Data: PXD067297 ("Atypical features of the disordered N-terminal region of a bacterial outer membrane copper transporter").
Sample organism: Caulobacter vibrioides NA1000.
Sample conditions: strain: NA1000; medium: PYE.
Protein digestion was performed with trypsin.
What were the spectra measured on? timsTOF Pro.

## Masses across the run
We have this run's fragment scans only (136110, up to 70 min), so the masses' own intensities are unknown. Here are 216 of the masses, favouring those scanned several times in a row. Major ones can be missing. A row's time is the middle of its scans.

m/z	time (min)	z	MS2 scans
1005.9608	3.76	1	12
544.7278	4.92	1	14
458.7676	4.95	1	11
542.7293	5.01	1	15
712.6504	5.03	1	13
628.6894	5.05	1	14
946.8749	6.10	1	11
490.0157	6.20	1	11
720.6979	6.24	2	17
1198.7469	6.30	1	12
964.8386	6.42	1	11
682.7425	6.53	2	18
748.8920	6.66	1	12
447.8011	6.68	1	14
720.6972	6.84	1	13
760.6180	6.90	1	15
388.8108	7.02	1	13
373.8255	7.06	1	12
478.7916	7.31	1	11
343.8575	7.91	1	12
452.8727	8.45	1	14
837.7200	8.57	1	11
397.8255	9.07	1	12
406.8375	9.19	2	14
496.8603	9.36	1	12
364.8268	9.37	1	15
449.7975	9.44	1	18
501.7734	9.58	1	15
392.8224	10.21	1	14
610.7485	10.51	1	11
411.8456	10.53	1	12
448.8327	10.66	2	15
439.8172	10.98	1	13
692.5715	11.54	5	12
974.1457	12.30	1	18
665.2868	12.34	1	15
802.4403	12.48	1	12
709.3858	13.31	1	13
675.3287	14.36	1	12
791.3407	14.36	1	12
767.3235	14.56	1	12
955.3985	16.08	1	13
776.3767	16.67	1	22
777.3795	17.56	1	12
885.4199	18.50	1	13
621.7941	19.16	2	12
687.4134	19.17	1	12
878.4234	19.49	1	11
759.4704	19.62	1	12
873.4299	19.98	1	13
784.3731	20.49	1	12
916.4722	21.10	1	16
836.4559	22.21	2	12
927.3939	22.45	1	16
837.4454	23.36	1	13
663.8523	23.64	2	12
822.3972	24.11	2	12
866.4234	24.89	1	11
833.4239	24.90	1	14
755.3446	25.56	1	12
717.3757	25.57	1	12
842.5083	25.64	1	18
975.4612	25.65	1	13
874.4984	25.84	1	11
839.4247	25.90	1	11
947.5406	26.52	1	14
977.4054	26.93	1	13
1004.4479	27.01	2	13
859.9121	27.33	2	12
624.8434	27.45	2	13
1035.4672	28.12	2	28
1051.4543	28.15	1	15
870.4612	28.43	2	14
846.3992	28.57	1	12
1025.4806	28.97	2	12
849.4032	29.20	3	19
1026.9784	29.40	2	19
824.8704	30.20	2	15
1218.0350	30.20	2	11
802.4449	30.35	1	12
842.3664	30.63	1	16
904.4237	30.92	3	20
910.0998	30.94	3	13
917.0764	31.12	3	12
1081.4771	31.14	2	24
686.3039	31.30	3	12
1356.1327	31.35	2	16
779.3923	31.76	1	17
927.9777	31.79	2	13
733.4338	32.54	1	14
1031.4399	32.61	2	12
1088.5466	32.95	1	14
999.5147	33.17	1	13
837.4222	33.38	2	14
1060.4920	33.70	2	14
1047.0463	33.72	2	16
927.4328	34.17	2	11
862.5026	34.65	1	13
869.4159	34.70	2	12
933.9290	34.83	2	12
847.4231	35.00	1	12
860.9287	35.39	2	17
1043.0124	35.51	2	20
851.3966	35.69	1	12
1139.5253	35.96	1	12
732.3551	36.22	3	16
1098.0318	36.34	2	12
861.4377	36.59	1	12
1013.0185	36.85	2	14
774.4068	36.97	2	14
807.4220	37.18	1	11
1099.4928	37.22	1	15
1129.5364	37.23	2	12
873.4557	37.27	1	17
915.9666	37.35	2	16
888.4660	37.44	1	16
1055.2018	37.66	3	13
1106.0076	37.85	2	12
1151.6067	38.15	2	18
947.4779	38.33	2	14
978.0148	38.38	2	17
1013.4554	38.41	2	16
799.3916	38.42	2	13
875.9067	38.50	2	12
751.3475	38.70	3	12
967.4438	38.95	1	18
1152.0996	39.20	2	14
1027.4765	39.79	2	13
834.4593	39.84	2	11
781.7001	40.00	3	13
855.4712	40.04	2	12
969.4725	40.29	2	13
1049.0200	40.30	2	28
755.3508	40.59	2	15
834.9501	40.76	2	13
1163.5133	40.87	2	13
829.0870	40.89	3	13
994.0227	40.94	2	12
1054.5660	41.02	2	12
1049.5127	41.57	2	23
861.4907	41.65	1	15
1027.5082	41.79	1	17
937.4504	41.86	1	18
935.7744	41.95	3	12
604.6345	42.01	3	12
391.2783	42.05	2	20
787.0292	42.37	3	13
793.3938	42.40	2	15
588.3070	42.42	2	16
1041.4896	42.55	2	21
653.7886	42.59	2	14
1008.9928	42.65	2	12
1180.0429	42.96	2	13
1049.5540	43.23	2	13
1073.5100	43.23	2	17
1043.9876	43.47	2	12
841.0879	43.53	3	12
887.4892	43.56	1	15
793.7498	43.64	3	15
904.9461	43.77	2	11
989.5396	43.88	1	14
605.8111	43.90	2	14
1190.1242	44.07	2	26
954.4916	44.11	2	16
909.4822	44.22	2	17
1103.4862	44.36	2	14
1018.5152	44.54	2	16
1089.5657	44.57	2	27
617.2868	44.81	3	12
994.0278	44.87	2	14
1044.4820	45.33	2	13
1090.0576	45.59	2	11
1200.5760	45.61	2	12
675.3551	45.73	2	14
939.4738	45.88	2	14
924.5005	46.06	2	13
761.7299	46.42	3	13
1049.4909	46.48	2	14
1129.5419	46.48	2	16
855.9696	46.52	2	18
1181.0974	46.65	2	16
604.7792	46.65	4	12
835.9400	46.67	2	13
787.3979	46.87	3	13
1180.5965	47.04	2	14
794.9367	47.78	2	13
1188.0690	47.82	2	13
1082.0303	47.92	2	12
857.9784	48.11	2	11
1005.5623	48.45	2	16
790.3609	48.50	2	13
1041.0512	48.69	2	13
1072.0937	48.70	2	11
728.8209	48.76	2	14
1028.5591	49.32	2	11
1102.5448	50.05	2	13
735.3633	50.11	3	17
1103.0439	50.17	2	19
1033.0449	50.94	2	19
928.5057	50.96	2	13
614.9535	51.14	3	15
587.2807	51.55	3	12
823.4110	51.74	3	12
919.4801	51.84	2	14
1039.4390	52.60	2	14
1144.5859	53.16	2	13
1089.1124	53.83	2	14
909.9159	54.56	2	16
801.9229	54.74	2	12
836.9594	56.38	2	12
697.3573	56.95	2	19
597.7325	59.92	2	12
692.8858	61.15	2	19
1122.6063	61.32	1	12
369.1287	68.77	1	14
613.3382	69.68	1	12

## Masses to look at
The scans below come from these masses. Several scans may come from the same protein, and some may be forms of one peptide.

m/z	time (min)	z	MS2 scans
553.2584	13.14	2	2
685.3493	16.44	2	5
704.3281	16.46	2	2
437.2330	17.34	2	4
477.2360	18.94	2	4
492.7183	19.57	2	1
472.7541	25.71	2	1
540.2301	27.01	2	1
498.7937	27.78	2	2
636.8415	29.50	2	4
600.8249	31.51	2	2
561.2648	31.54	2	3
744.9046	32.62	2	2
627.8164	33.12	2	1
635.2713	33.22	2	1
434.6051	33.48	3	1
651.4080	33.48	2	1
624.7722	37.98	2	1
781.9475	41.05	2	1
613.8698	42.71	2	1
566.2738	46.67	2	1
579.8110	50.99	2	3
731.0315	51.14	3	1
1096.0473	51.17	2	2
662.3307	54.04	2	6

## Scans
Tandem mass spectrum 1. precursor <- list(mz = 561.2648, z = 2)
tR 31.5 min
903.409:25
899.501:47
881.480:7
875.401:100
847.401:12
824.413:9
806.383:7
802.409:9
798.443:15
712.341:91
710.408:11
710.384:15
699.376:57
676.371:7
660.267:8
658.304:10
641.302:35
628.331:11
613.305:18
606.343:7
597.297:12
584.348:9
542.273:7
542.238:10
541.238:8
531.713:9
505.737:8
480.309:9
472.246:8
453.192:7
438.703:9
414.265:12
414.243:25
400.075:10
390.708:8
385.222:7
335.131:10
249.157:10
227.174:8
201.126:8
Leading candidate: AFADHVAYLD (prob. 99%)
Protein: MarR/EmrR family transcriptional regulator (CCNA_00924, A0A0H3C5Y3)
Identified fragments: 903.41 = y_8, 542.24 = b_5, 641.30 = b_6, 712.34 = b_7, 875.40 = b_8, 613.31 = a_6

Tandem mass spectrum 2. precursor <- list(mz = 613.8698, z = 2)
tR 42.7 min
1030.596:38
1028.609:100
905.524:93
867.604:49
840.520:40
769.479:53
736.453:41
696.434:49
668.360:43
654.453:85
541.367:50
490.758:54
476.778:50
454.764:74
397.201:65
Leading candidate: VVSTADLPALIK (prob. 90%)
Protein: ROS/MUCR transcriptional regulator MucR2 (mucR2, A0A0H3C684)
Identified fragments: 541.37 = y_5, 654.45 = y_6, 769.48 = y_7, 840.52 = y_8, 1028.61 = y_10, 668.36 = b_7-H2O

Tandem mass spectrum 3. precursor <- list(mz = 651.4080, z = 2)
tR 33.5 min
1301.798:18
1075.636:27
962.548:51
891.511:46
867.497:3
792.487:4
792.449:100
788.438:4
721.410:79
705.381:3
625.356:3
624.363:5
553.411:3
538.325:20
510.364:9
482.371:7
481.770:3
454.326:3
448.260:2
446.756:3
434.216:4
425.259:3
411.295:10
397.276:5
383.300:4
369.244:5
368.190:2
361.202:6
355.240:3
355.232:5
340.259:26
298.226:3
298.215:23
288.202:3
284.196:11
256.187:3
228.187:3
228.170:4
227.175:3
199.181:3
Leading candidate: LILAVAPAQHLR (prob. 99%)
Protein: Glycerol-3-phosphate dehydrogenase [NAD(P)+] (gpsA, P58141)
Identified fragments: 288.20 = y_2, 425.26 = y_3, 624.36 = y_5, 721.41 = y_6, 792.45 = y_7, 891.51 = y_8, 962.55 = y_9, 1075.64 = y_10, 538.33 = y_10++, 227.18 = b_2, 340.26 = b_3, 411.30 = b_4, 510.36 = b_5, 199.18 = a_2, 383.30 = a_4, 482.37 = a_5, 1301.80 = parent, 284.20 = int(LAV), 298.22 = int(ILA), 355.23 = int(LAVA), 368.19 = int(APAQ), 434.22 = int(PAQH)

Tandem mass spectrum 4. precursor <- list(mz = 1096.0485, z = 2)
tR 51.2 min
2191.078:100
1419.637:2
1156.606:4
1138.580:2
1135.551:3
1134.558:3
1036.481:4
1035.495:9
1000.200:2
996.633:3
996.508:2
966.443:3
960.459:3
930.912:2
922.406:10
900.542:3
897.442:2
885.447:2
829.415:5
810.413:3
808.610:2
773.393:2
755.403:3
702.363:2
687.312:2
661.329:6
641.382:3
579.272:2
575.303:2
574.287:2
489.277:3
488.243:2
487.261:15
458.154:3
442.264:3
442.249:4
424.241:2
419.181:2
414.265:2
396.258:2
Leading candidate: TVAGLC[Carbamidomethyl]GLGDLVLTC[Carbamidomethyl]SSPQSR (prob. 90%)
Protein: Glycerol-3-phosphate dehydrogenase [NAD(P)+] (gpsA, P58141)
Identified fragments: 487.26 = y_4, 574.29 = y_5, 661.33 = y_6, 922.41 = y_8, 1035.50 = y_9, 1134.56 = y_10, 960.46 = y_18++, 442.26 = b_5, 829.42 = b_9, 1156.61 = b_12, 1138.58 = b_12-H2O, 2191.08 = parent, 1135.55 = y_10 isotope

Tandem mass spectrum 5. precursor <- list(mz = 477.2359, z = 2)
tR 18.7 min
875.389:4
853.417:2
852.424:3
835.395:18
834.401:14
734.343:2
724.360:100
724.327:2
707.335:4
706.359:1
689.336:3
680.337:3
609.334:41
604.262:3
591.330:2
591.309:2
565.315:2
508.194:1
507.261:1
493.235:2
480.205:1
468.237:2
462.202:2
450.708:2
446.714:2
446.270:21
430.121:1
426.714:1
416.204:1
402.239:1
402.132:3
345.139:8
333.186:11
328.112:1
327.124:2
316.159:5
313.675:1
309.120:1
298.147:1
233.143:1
Leading candidate: TQDYITGR (prob. 99%)
Protein: Phosphate import ATP-binding protein PstB (pstB, B8GYG4)
Identified fragments: 333.19 = y_3, 446.27 = y_4, 609.33 = y_5, 724.36 = y_6, 852.42 = y_7, 426.71 = y_7++, 345.14 = b_3, 316.16 = y_3-NH3, 707.34 = y_6-NH3, 834.40 = y_7-H2O, 835.40 = y_7-NH3, 328.11 = b_3-NH3, 604.26 = b_5-NH3, 468.24 = parent-H2O++

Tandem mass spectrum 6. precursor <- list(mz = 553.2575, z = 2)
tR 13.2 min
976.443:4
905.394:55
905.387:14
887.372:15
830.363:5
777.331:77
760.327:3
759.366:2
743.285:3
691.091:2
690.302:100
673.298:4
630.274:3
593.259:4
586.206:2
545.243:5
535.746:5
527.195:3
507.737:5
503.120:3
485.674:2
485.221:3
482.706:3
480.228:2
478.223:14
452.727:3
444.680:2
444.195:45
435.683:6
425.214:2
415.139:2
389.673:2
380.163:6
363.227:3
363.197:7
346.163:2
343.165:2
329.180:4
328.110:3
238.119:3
Leading candidate: TVQSPDDSTR (prob. 99%)
Protein: Phosphate import ATP-binding protein PstB (pstB, B8GYG4)
Identified fragments: 363.20 = y_3, 478.22 = y_4, 690.30 = y_6, 777.33 = y_7, 905.39 = y_8, 329.18 = b_3, 380.16 = y_7-H2O++, 887.37 = y_8-H2O, 444.20 = y_8-H2O++, 444.68 = y_8-NH3++, 328.11 = int(PDD)

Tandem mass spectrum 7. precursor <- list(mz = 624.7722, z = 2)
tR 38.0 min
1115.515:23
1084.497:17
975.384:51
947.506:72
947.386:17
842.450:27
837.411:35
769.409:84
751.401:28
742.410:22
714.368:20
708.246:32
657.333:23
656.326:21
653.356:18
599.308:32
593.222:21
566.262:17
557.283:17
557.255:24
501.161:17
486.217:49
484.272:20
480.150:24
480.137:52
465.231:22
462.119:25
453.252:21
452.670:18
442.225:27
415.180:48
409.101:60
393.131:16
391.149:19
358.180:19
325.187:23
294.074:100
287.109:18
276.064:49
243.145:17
Leading candidate: AVADLADLADC[Carbamidomethyl]D (prob. 99%)
Protein: Glycerol-3-phosphate dehydrogenase [NAD(P)+] (gpsA, P58141)
Identified fragments: 294.07 = y_2, 409.10 = y_3, 480.14 = y_4, 593.22 = y_5, 708.25 = y_6, 656.33 = b_7, 769.41 = b_8, 1115.52 = b_11, 276.06 = y_2-H2O, 751.40 = b_8-H2O, 415.18 = int(DLAD)

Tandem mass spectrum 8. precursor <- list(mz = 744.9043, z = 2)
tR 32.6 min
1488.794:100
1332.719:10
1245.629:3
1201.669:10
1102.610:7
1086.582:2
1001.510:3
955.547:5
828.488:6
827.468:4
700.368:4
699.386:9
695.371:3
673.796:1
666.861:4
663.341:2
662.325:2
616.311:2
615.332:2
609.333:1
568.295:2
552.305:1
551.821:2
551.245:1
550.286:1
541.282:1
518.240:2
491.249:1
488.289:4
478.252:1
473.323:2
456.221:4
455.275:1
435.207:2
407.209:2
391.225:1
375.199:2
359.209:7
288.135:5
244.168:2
Leading candidate: VGMVFQKPNPFPK (prob. 99%)
Protein: Phosphate import ATP-binding protein PstB (pstB, B8GYG4)
Identified fragments: 244.17 = y_2, 488.29 = y_4, 699.39 = y_6, 827.47 = y_7, 955.55 = y_8, 1102.61 = y_9, 1201.67 = y_10, 1332.72 = y_11, 666.86 = y_11++, 695.37 = y_12++, 288.14 = b_3, 662.33 = b_6, 1001.51 = b_9, 1245.63 = b_11, 541.28 = b_10-NH3++, 663.34 = b_12-NH3++, 435.21 = int(GMVF)

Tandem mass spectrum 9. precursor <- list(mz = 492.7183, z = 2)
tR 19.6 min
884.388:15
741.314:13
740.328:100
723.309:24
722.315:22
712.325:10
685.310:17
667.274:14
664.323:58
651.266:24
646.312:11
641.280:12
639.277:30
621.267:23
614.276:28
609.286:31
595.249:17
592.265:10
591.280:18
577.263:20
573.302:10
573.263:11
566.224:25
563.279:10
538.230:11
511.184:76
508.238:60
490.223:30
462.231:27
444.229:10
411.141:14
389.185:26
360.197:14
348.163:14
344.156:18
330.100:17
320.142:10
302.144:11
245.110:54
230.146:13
Leading candidate: TKYDMTPE (prob. 95%)
Protein: ROS/MUCR transcriptional regulator MucR2 (mucR2, A0A0H3C684)
Identified fragments: 245.11 = y_2, 230.15 = b_2, 508.24 = b_4, 639.28 = b_5, 320.14 = b_5++, 740.33 = b_6, 490.22 = b_4-H2O, 621.27 = b_5-H2O, 722.32 = b_6-H2O, 723.31 = b_6-NH3, 712.33 = a_6, 511.18 = int(YDMT), 538.23 = int(KYDM)

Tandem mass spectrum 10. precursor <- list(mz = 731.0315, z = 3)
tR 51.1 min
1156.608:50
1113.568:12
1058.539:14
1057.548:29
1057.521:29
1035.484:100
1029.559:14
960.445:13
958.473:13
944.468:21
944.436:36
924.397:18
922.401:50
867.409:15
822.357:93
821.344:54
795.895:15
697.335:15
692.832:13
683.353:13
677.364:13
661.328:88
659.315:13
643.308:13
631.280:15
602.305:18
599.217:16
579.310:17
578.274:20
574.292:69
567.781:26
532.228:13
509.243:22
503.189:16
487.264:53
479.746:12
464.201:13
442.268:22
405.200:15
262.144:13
Same neutral mass as scan 4, at another charge and at about the same time. Recurring here: that scan's b_5, b_12, y_4, y_5, y_6, y_8 and y_9.
Leading candidate: TVAGLC[Carbamidomethyl]GLGDLVLTC[Carbamidomethyl]SSPQSR (prob. 99%)
Protein: Glycerol-3-phosphate dehydrogenase [NAD(P)+] (gpsA, P58141)
Identified fragments: 487.26 = y_4, 574.29 = y_5, 661.33 = y_6, 821.34 = y_7, 922.40 = y_8, 1035.48 = y_9, 567.78 = y_10++, 442.27 = b_5, 602.31 = b_6, 659.32 = b_7, 944.44 = b_10, 1057.55 = b_11, 1156.61 = b_12, 643.31 = y_6-H2O, 509.24 = y_9-H2O++

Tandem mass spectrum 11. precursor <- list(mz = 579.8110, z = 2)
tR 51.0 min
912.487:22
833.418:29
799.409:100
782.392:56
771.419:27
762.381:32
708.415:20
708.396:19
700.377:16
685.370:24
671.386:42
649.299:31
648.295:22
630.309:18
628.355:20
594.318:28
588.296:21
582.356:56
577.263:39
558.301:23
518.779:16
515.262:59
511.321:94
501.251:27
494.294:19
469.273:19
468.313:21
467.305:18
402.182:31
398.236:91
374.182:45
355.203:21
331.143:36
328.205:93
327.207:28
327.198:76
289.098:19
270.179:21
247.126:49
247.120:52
Leading candidate: NVLAIAC[Carbamidomethyl]GIVE (prob. 99%)
Protein: Glycerol-3-phosphate dehydrogenase [NAD(P)+] (gpsA, P58141)
Identified fragments: 247.13 = y_2, 577.26 = y_5, 648.30 = y_6, 327.21 = b_3, 398.24 = b_4, 511.32 = b_5, 582.36 = b_6, 799.41 = b_8, 912.49 = b_9, 494.29 = b_5-NH3, 782.39 = b_8-NH3, 270.18 = int(GIV), 331.14 = int(C[Carbamidomethyl]GI)

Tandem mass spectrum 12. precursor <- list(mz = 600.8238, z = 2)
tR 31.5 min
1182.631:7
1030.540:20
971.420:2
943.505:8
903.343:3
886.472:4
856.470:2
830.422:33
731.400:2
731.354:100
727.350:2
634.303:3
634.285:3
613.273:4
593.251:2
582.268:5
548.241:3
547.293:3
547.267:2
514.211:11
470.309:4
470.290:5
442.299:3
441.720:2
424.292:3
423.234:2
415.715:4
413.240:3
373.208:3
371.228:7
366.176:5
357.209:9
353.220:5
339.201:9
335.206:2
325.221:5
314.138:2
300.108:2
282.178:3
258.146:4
Leading candidate: GISIVPSDVDAK (prob. 99%)
Protein: Arylamine N-acetyltransferase (CCNA_01634, A0A0H3C732)
Identified fragments: 547.27 = y_5, 634.30 = y_6, 731.35 = y_7, 366.18 = y_7++, 830.42 = y_8, 415.72 = y_8++, 943.51 = y_9, 1030.54 = y_10, 258.15 = b_3, 371.23 = b_4, 353.22 = b_4-H2O, 514.21 = int(PSDVD)

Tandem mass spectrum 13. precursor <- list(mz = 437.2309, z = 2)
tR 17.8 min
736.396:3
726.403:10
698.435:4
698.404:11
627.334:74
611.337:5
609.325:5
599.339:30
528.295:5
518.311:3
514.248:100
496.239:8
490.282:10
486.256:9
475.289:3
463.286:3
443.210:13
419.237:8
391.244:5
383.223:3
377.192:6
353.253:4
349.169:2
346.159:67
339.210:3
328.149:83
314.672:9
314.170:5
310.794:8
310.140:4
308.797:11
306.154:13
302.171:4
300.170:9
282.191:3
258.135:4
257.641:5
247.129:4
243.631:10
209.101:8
Leading candidate: AELEAIVE (prob. 95%)
Protein: Phosphate import ATP-binding protein PstB (pstB, B8GYG4)
Identified fragments: 247.13 = y_2, 314.17 = b_3, 443.21 = b_4, 514.25 = b_5, 627.33 = b_6, 726.40 = b_7, 496.24 = b_5-H2O, 609.33 = b_6-H2O, 486.26 = a_5, 599.34 = a_6, 698.40 = a_7

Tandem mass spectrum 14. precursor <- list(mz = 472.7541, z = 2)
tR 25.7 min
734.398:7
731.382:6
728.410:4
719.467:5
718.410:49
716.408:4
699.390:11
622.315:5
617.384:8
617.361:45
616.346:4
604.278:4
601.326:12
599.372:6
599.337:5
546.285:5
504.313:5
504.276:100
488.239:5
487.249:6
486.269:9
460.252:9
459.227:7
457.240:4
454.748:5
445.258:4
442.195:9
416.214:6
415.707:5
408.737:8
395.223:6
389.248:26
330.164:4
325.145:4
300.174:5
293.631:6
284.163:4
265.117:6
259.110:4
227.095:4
Leading candidate: EPTLDTLR (prob. 99%)
Protein: Arylamine N-acetyltransferase (CCNA_01634, A0A0H3C732)
Identified fragments: 389.25 = y_3, 504.28 = y_4, 617.36 = y_5, 718.41 = y_6, 486.27 = y_4-H2O, 487.25 = y_4-NH3, 300.17 = y_5-H2O++, 330.16 = int(TLD)

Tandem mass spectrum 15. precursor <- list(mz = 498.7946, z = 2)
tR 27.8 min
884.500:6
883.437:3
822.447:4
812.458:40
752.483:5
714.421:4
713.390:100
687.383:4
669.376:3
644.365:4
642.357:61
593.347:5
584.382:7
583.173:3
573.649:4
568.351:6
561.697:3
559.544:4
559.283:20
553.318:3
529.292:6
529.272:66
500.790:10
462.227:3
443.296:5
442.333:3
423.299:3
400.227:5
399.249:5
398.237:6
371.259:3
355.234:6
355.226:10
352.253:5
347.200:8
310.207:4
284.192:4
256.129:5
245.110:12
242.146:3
Leading candidate: LAVALGARPE (prob. 99%)
Protein: Glycerol-3-phosphate dehydrogenase [NAD(P)+] (gpsA, P58141)
Identified fragments: 245.11 = y_2, 529.27 = y_5, 642.36 = y_6, 713.39 = y_7, 812.46 = y_8, 284.19 = b_3, 355.23 = b_4, 752.48 = b_8

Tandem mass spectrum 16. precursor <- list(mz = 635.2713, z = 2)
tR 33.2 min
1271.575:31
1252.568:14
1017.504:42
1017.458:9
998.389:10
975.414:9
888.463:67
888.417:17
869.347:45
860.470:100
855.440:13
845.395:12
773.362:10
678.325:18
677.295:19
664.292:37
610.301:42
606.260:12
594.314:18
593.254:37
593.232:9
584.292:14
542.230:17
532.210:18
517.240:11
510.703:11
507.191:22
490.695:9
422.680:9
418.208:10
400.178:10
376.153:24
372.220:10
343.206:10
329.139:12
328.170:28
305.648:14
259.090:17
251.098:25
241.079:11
Leading candidate: DYPMVAPNYAE (prob. 75%); else other (prob. 25%)
Protein: ROS/MUCR transcriptional regulator MucR2 (mucR2, A0A0H3C684), if the peptide is right
Identified fragments: 593.25 = y_5, 664.29 = y_6, 376.15 = b_3, 507.19 = b_4, 606.26 = b_5, 677.30 = b_6, 251.10 = a_2, 328.17 = int(PMV), 610.30 = int(PMVAPN)

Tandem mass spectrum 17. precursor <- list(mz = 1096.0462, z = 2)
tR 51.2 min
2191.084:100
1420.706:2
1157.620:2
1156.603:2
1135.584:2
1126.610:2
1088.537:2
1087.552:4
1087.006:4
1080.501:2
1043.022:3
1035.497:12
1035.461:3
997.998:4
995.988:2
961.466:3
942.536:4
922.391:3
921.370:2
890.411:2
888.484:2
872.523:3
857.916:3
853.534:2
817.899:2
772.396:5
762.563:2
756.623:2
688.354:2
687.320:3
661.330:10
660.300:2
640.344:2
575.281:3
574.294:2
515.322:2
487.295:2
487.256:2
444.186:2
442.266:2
The same precursor as scan 4 and at about the same time. Recurring here: that scan's b_5, b_12, y_4, y_5, y_6, y_8 and y_9.
Leading candidate: TVAGLC[Carbamidomethyl]GLGDLVLTC[Carbamidomethyl]SSPQSR (prob. 90%)
Protein: Glycerol-3-phosphate dehydrogenase [NAD(P)+] (gpsA, P58141)
Identified fragments: 487.26 = y_4, 574.29 = y_5, 661.33 = y_6, 922.39 = y_8, 1035.50 = y_9, 995.99 = y_19++, 442.27 = b_5, 772.40 = b_8, 1156.60 = b_12, 1087.55 = parent-NH3++, 2191.08 = parent

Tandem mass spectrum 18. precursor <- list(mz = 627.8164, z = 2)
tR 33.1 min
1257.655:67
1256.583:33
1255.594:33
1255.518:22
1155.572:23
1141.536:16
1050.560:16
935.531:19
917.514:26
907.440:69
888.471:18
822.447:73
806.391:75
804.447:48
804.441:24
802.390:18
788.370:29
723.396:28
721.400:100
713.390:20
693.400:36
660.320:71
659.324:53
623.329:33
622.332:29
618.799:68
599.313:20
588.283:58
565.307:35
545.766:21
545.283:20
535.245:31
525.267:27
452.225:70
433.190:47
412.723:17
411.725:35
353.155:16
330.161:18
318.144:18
Leading candidate: SHQVLGVTIDGE (prob. 99%)
Protein: Arylamine N-acetyltransferase (CCNA_01634, A0A0H3C732)
Identified fragments: 433.19 = y_4, 353.16 = b_3, 452.23 = b_4, 565.31 = b_5, 622.33 = b_6, 721.40 = b_7, 822.45 = b_8, 411.73 = b_8++, 935.53 = b_9, 1050.56 = b_10, 804.44 = b_8-H2O, 917.51 = b_9-H2O, 545.28 = b_11-H2O++, 693.40 = a_7

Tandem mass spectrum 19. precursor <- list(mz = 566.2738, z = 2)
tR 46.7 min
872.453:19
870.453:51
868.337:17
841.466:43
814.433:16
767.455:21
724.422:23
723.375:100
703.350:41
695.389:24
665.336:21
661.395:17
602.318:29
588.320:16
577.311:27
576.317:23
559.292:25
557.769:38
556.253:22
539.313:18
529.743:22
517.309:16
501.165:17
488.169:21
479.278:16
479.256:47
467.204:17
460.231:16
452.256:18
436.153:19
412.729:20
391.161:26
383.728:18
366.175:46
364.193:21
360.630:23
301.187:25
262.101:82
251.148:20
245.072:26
Leading candidate: LHDLPFFNE (prob. 99%)
Protein: NADPH-dependent FMN reductase family protein (CCNA_01605, A0A0H3C714)
Identified fragments: 262.10 = y_2, 251.15 = b_2, 366.18 = b_3, 479.26 = b_4, 723.38 = b_6, 870.45 = b_7, 245.07 = y_2-NH3, 391.16 = y_3-H2O

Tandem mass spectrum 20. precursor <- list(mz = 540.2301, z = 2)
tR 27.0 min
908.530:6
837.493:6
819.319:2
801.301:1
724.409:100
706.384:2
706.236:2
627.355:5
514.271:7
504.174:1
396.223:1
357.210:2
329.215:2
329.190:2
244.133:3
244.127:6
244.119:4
Leading candidate: MEDQSDLIE (prob. 80%); else other (prob. 20%)
Protein: ROS/MUCR transcriptional regulator MucR2 (mucR2, A0A0H3C684), if the peptide is right
Identified fragments: 504.17 = b_4, 706.24 = b_6, 819.32 = b_7, 801.30 = b_7-H2O

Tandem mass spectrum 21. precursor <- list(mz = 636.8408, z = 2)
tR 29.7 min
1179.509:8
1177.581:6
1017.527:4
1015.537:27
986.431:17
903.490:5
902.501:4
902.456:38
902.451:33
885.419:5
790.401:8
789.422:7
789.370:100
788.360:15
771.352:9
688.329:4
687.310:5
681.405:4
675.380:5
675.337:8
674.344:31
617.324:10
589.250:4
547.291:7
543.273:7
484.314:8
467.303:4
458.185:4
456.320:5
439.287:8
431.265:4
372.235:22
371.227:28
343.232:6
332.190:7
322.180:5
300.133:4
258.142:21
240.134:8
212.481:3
Leading candidate: GSILIDGADVNAK (prob. 99%)
Protein: Phosphate import ATP-binding protein PstB (pstB, B8GYG4)
Identified fragments: 332.19 = y_3, 431.27 = y_4, 617.32 = y_6, 674.34 = y_7, 789.37 = y_8, 902.46 = y_9, 1015.54 = y_10, 258.14 = b_3, 371.23 = b_4, 484.31 = b_5, 771.35 = y_8-H2O, 885.42 = y_9-NH3, 240.13 = b_3-H2O, 343.23 = a_4

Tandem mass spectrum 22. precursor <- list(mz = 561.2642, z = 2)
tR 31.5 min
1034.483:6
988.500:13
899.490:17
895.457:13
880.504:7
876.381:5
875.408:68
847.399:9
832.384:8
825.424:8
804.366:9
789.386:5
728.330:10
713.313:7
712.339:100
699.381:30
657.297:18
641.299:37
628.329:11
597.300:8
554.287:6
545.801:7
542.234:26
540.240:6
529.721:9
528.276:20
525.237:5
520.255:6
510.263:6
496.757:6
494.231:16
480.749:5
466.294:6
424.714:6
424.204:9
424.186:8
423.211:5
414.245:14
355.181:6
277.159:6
The same precursor as scan 1 and at about the same time. Shared peaks include that scan's b_5, b_6, b_7 and b_8.
Leading candidate: AFADHVAYLD (prob. 99%)
Protein: MarR/EmrR family transcriptional regulator (CCNA_00924, A0A0H3C5Y3)
Identified fragments: 832.38 = y_7, 542.23 = b_5, 641.30 = b_6, 712.34 = b_7, 875.41 = b_8, 988.50 = b_9

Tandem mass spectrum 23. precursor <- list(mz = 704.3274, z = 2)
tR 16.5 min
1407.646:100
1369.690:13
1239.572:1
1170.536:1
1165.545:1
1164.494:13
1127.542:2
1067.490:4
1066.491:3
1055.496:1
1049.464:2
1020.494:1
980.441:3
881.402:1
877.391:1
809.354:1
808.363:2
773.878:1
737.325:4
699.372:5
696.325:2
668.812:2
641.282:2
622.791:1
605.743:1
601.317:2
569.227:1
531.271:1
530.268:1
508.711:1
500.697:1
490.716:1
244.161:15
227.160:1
Leading candidate: APATSTAAPATADPK plus a potassium ion in place of a proton (+37.956 Da), site not determined (prob. 90%)
Protein: Phosphate import ATP-binding protein PstB (pstB, B8GYG4)
Identified fragments: 244.16 = y_2, 569.23 = y_5, 737.33 = y_7, 808.36 = y_8, 980.44 = y_10, 1067.49 = y_11, 1239.57 = y_13, 668.81 = y_14++, 1164.49 = b_13, 1049.46 = y_11-H2O, 1407.65 = parent

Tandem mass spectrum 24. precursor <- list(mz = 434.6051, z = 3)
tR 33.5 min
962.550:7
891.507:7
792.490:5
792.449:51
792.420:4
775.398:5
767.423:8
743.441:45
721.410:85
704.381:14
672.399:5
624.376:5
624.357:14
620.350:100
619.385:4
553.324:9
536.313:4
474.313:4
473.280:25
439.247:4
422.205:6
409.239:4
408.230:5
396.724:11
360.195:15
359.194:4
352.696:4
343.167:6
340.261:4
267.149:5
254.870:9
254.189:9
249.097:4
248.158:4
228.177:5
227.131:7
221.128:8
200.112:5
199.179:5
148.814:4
The same neutral mass as scan 3, at another charge and at about the same time. The peaks in common include that scan's b_3, y_5, y_6, y_7, y_8 and y_9.
Leading candidate: LILAVAPAQHLR (prob. 99%)
Protein: Glycerol-3-phosphate dehydrogenase [NAD(P)+] (gpsA, P58141)
Identified fragments: 553.32 = y_4, 624.36 = y_5, 721.41 = y_6, 792.45 = y_7, 396.72 = y_7++, 891.51 = y_8, 962.55 = y_9, 340.26 = b_3, 408.23 = y_3-NH3, 704.38 = y_6-NH3, 352.70 = y_6-NH3++, 199.18 = a_2

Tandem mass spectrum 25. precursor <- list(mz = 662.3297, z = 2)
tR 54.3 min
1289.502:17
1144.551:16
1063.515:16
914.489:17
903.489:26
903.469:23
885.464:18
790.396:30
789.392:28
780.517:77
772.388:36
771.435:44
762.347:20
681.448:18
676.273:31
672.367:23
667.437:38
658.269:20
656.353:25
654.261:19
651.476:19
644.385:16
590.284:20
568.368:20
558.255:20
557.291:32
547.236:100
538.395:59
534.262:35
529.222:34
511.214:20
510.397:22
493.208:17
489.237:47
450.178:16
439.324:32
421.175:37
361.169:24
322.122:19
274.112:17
Leading candidate: SITPDYLIC[Carbamidomethyl]LE (prob. 65%); else other (prob. 35%)
Protein: ROS/MUCR transcriptional regulator MucR2 (mucR2, A0A0H3C684), if the peptide is right
Identified fragments: 421.18 = y_3, 534.26 = y_4, 790.40 = b_7, 903.49 = b_8, 1063.52 = b_9, 772.39 = b_7-H2O, 885.46 = b_8-H2O

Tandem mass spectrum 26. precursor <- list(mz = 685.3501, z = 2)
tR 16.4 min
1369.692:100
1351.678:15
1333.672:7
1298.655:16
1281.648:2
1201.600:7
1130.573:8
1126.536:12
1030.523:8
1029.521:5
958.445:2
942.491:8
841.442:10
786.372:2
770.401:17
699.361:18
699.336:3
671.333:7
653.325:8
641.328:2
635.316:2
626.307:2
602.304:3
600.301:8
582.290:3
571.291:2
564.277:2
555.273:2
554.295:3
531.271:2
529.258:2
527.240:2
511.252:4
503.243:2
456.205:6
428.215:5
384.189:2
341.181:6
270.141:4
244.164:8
Relative to scan 23, this peptide measures about 37.95 Da lighter. The peaks in common include scan 23's y_2. Shifted by that mass: that scan's b_13 to 1126.54, y_5 to 531.27, y_7 to 699.36, y_8 to 770.40, y_10 to 942.49.
Leading candidate: APATSTAAPATADPK (prob. 99%)
Protein: Phosphate import ATP-binding protein PstB (pstB, B8GYG4)
Identified fragments: 244.16 = y_2, 531.27 = y_5, 602.30 = y_6, 699.36 = y_7, 770.40 = y_8, 841.44 = y_9, 942.49 = y_10, 1029.52 = y_11, 1130.57 = y_12, 1201.60 = y_13, 1298.66 = y_14, 341.18 = b_4, 428.22 = b_5, 529.26 = b_6, 600.30 = b_7, 671.33 = b_8, 1126.54 = b_13, 1281.65 = y_14-NH3, 641.33 = y_14-NH3++, 511.25 = b_6-H2O, 582.29 = b_7-H2O, 653.33 = b_8-H2O, 1369.69 = parent, 456.21 = int(PATAD)

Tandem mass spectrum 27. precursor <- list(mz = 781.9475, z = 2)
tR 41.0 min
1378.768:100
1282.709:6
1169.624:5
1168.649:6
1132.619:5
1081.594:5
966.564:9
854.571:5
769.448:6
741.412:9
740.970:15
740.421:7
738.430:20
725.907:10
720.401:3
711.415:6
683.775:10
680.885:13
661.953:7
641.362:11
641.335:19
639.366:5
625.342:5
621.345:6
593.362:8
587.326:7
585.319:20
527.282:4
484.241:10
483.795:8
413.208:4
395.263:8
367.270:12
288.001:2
Leading candidate: LAPLSDILVGQAHTK (prob. 90%)
Protein: NADPH-dependent FMN reductase family protein (CCNA_01605, A0A0H3C714)
Identified fragments: 641.34 = y_6, 966.56 = y_9, 483.80 = y_9++, 1081.59 = y_10, 1168.65 = y_11, 641.36 = y_12++, 1378.77 = y_13, 395.26 = b_4, 680.89 = y_13-H2O++, 367.27 = a_4, 639.37 = int(PLSDIL)

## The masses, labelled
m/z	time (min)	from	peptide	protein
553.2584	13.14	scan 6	TVQSPDDSTR	pstB
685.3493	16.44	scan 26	APATSTAAPATADPK	pstB
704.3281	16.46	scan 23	APATSTAAPATADPK + a potassium ion in place of a proton (+37.956 Da) (site open)	pstB
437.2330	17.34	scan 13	AELEAIVE	pstB
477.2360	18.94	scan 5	TQDYITGR	pstB
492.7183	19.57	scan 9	TKYDMTPE	mucR2
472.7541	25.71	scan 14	EPTLDTLR	Arylamine N-acetyltransferase (A0A0H3C732)
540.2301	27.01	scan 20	MEDQSDLIE (uncertain)	mucR2, if the peptide is right
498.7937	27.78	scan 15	LAVALGARPE	gpsA
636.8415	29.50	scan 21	GSILIDGADVNAK	pstB
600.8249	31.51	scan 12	GISIVPSDVDAK	Arylamine N-acetyltransferase (A0A0H3C732)
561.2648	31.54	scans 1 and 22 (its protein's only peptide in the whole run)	AFADHVAYLD	MarR/EmrR family transcriptional regulator (A0A0H3C5Y3) (rests on one peptide)
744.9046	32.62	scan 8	VGMVFQKPNPFPK	pstB
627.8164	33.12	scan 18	SHQVLGVTIDGE	Arylamine N-acetyltransferase (A0A0H3C732)
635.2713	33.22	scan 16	DYPMVAPNYAE (uncertain)	mucR2, if the peptide is right
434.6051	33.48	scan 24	LILAVAPAQHLR	gpsA
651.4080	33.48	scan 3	LILAVAPAQHLR	gpsA
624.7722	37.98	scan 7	AVADLADLADC[Carbamidomethyl]D	gpsA
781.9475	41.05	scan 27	LAPLSDILVGQAHTK	NADPH-dependent FMN reductase family protein (A0A0H3C714)
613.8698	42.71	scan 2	VVSTADLPALIK	mucR2
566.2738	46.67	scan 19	LHDLPFFNE	NADPH-dependent FMN reductase family protein (A0A0H3C714)
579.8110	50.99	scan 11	NVLAIAC[Carbamidomethyl]GIVE	gpsA
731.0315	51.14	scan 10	TVAGLC[Carbamidomethyl]GLGDLVLTC[Carbamidomethyl]SSPQSR	gpsA
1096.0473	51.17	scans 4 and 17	TVAGLC[Carbamidomethyl]GLGDLVLTC[Carbamidomethyl]SSPQSR	gpsA
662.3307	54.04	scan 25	SITPDYLIC[Carbamidomethyl]LE (uncertain)	mucR2, if the peptide is right

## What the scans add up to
- Scans 2 and 9: 2 peptides of ROS/MUCR transcriptional regulator MucR2 (mucR2, A0A0H3C684). These scans cover residues 23-34 and 88-95 of its 139 residues. Scans 16, 20 and 25 may belong here too.
- Scans 3, 4, 7, 10, 11, 15, 17 and 24: 5 peptides of Glycerol-3-phosphate dehydrogenase [NAD(P)+] (gpsA, P58141). These scans cover residues 63-86, 191-201 and 224-254 of its 331 residues.
- Scans 5, 6, 8, 13, 21, 23 and 26: 6 peptides of Phosphate import ATP-binding protein PstB (pstB, B8GYG4). These scans cover residues 2-26, 86-98, 109-121, 141-148 and 265-272 of its 274 residues.
- Scans 12, 14 and 18: 3 peptides of Arylamine N-acetyltransferase (CCNA_01634, A0A0H3C732). These scans cover residues 25-32, 54-65 and 114-125 of its 283 residues.
- Scans 19 and 27: 2 peptides of NADPH-dependent FMN reductase family protein (CCNA_01605, A0A0H3C714). These scans cover residues 38-46 and 135-149 of its 179 residues.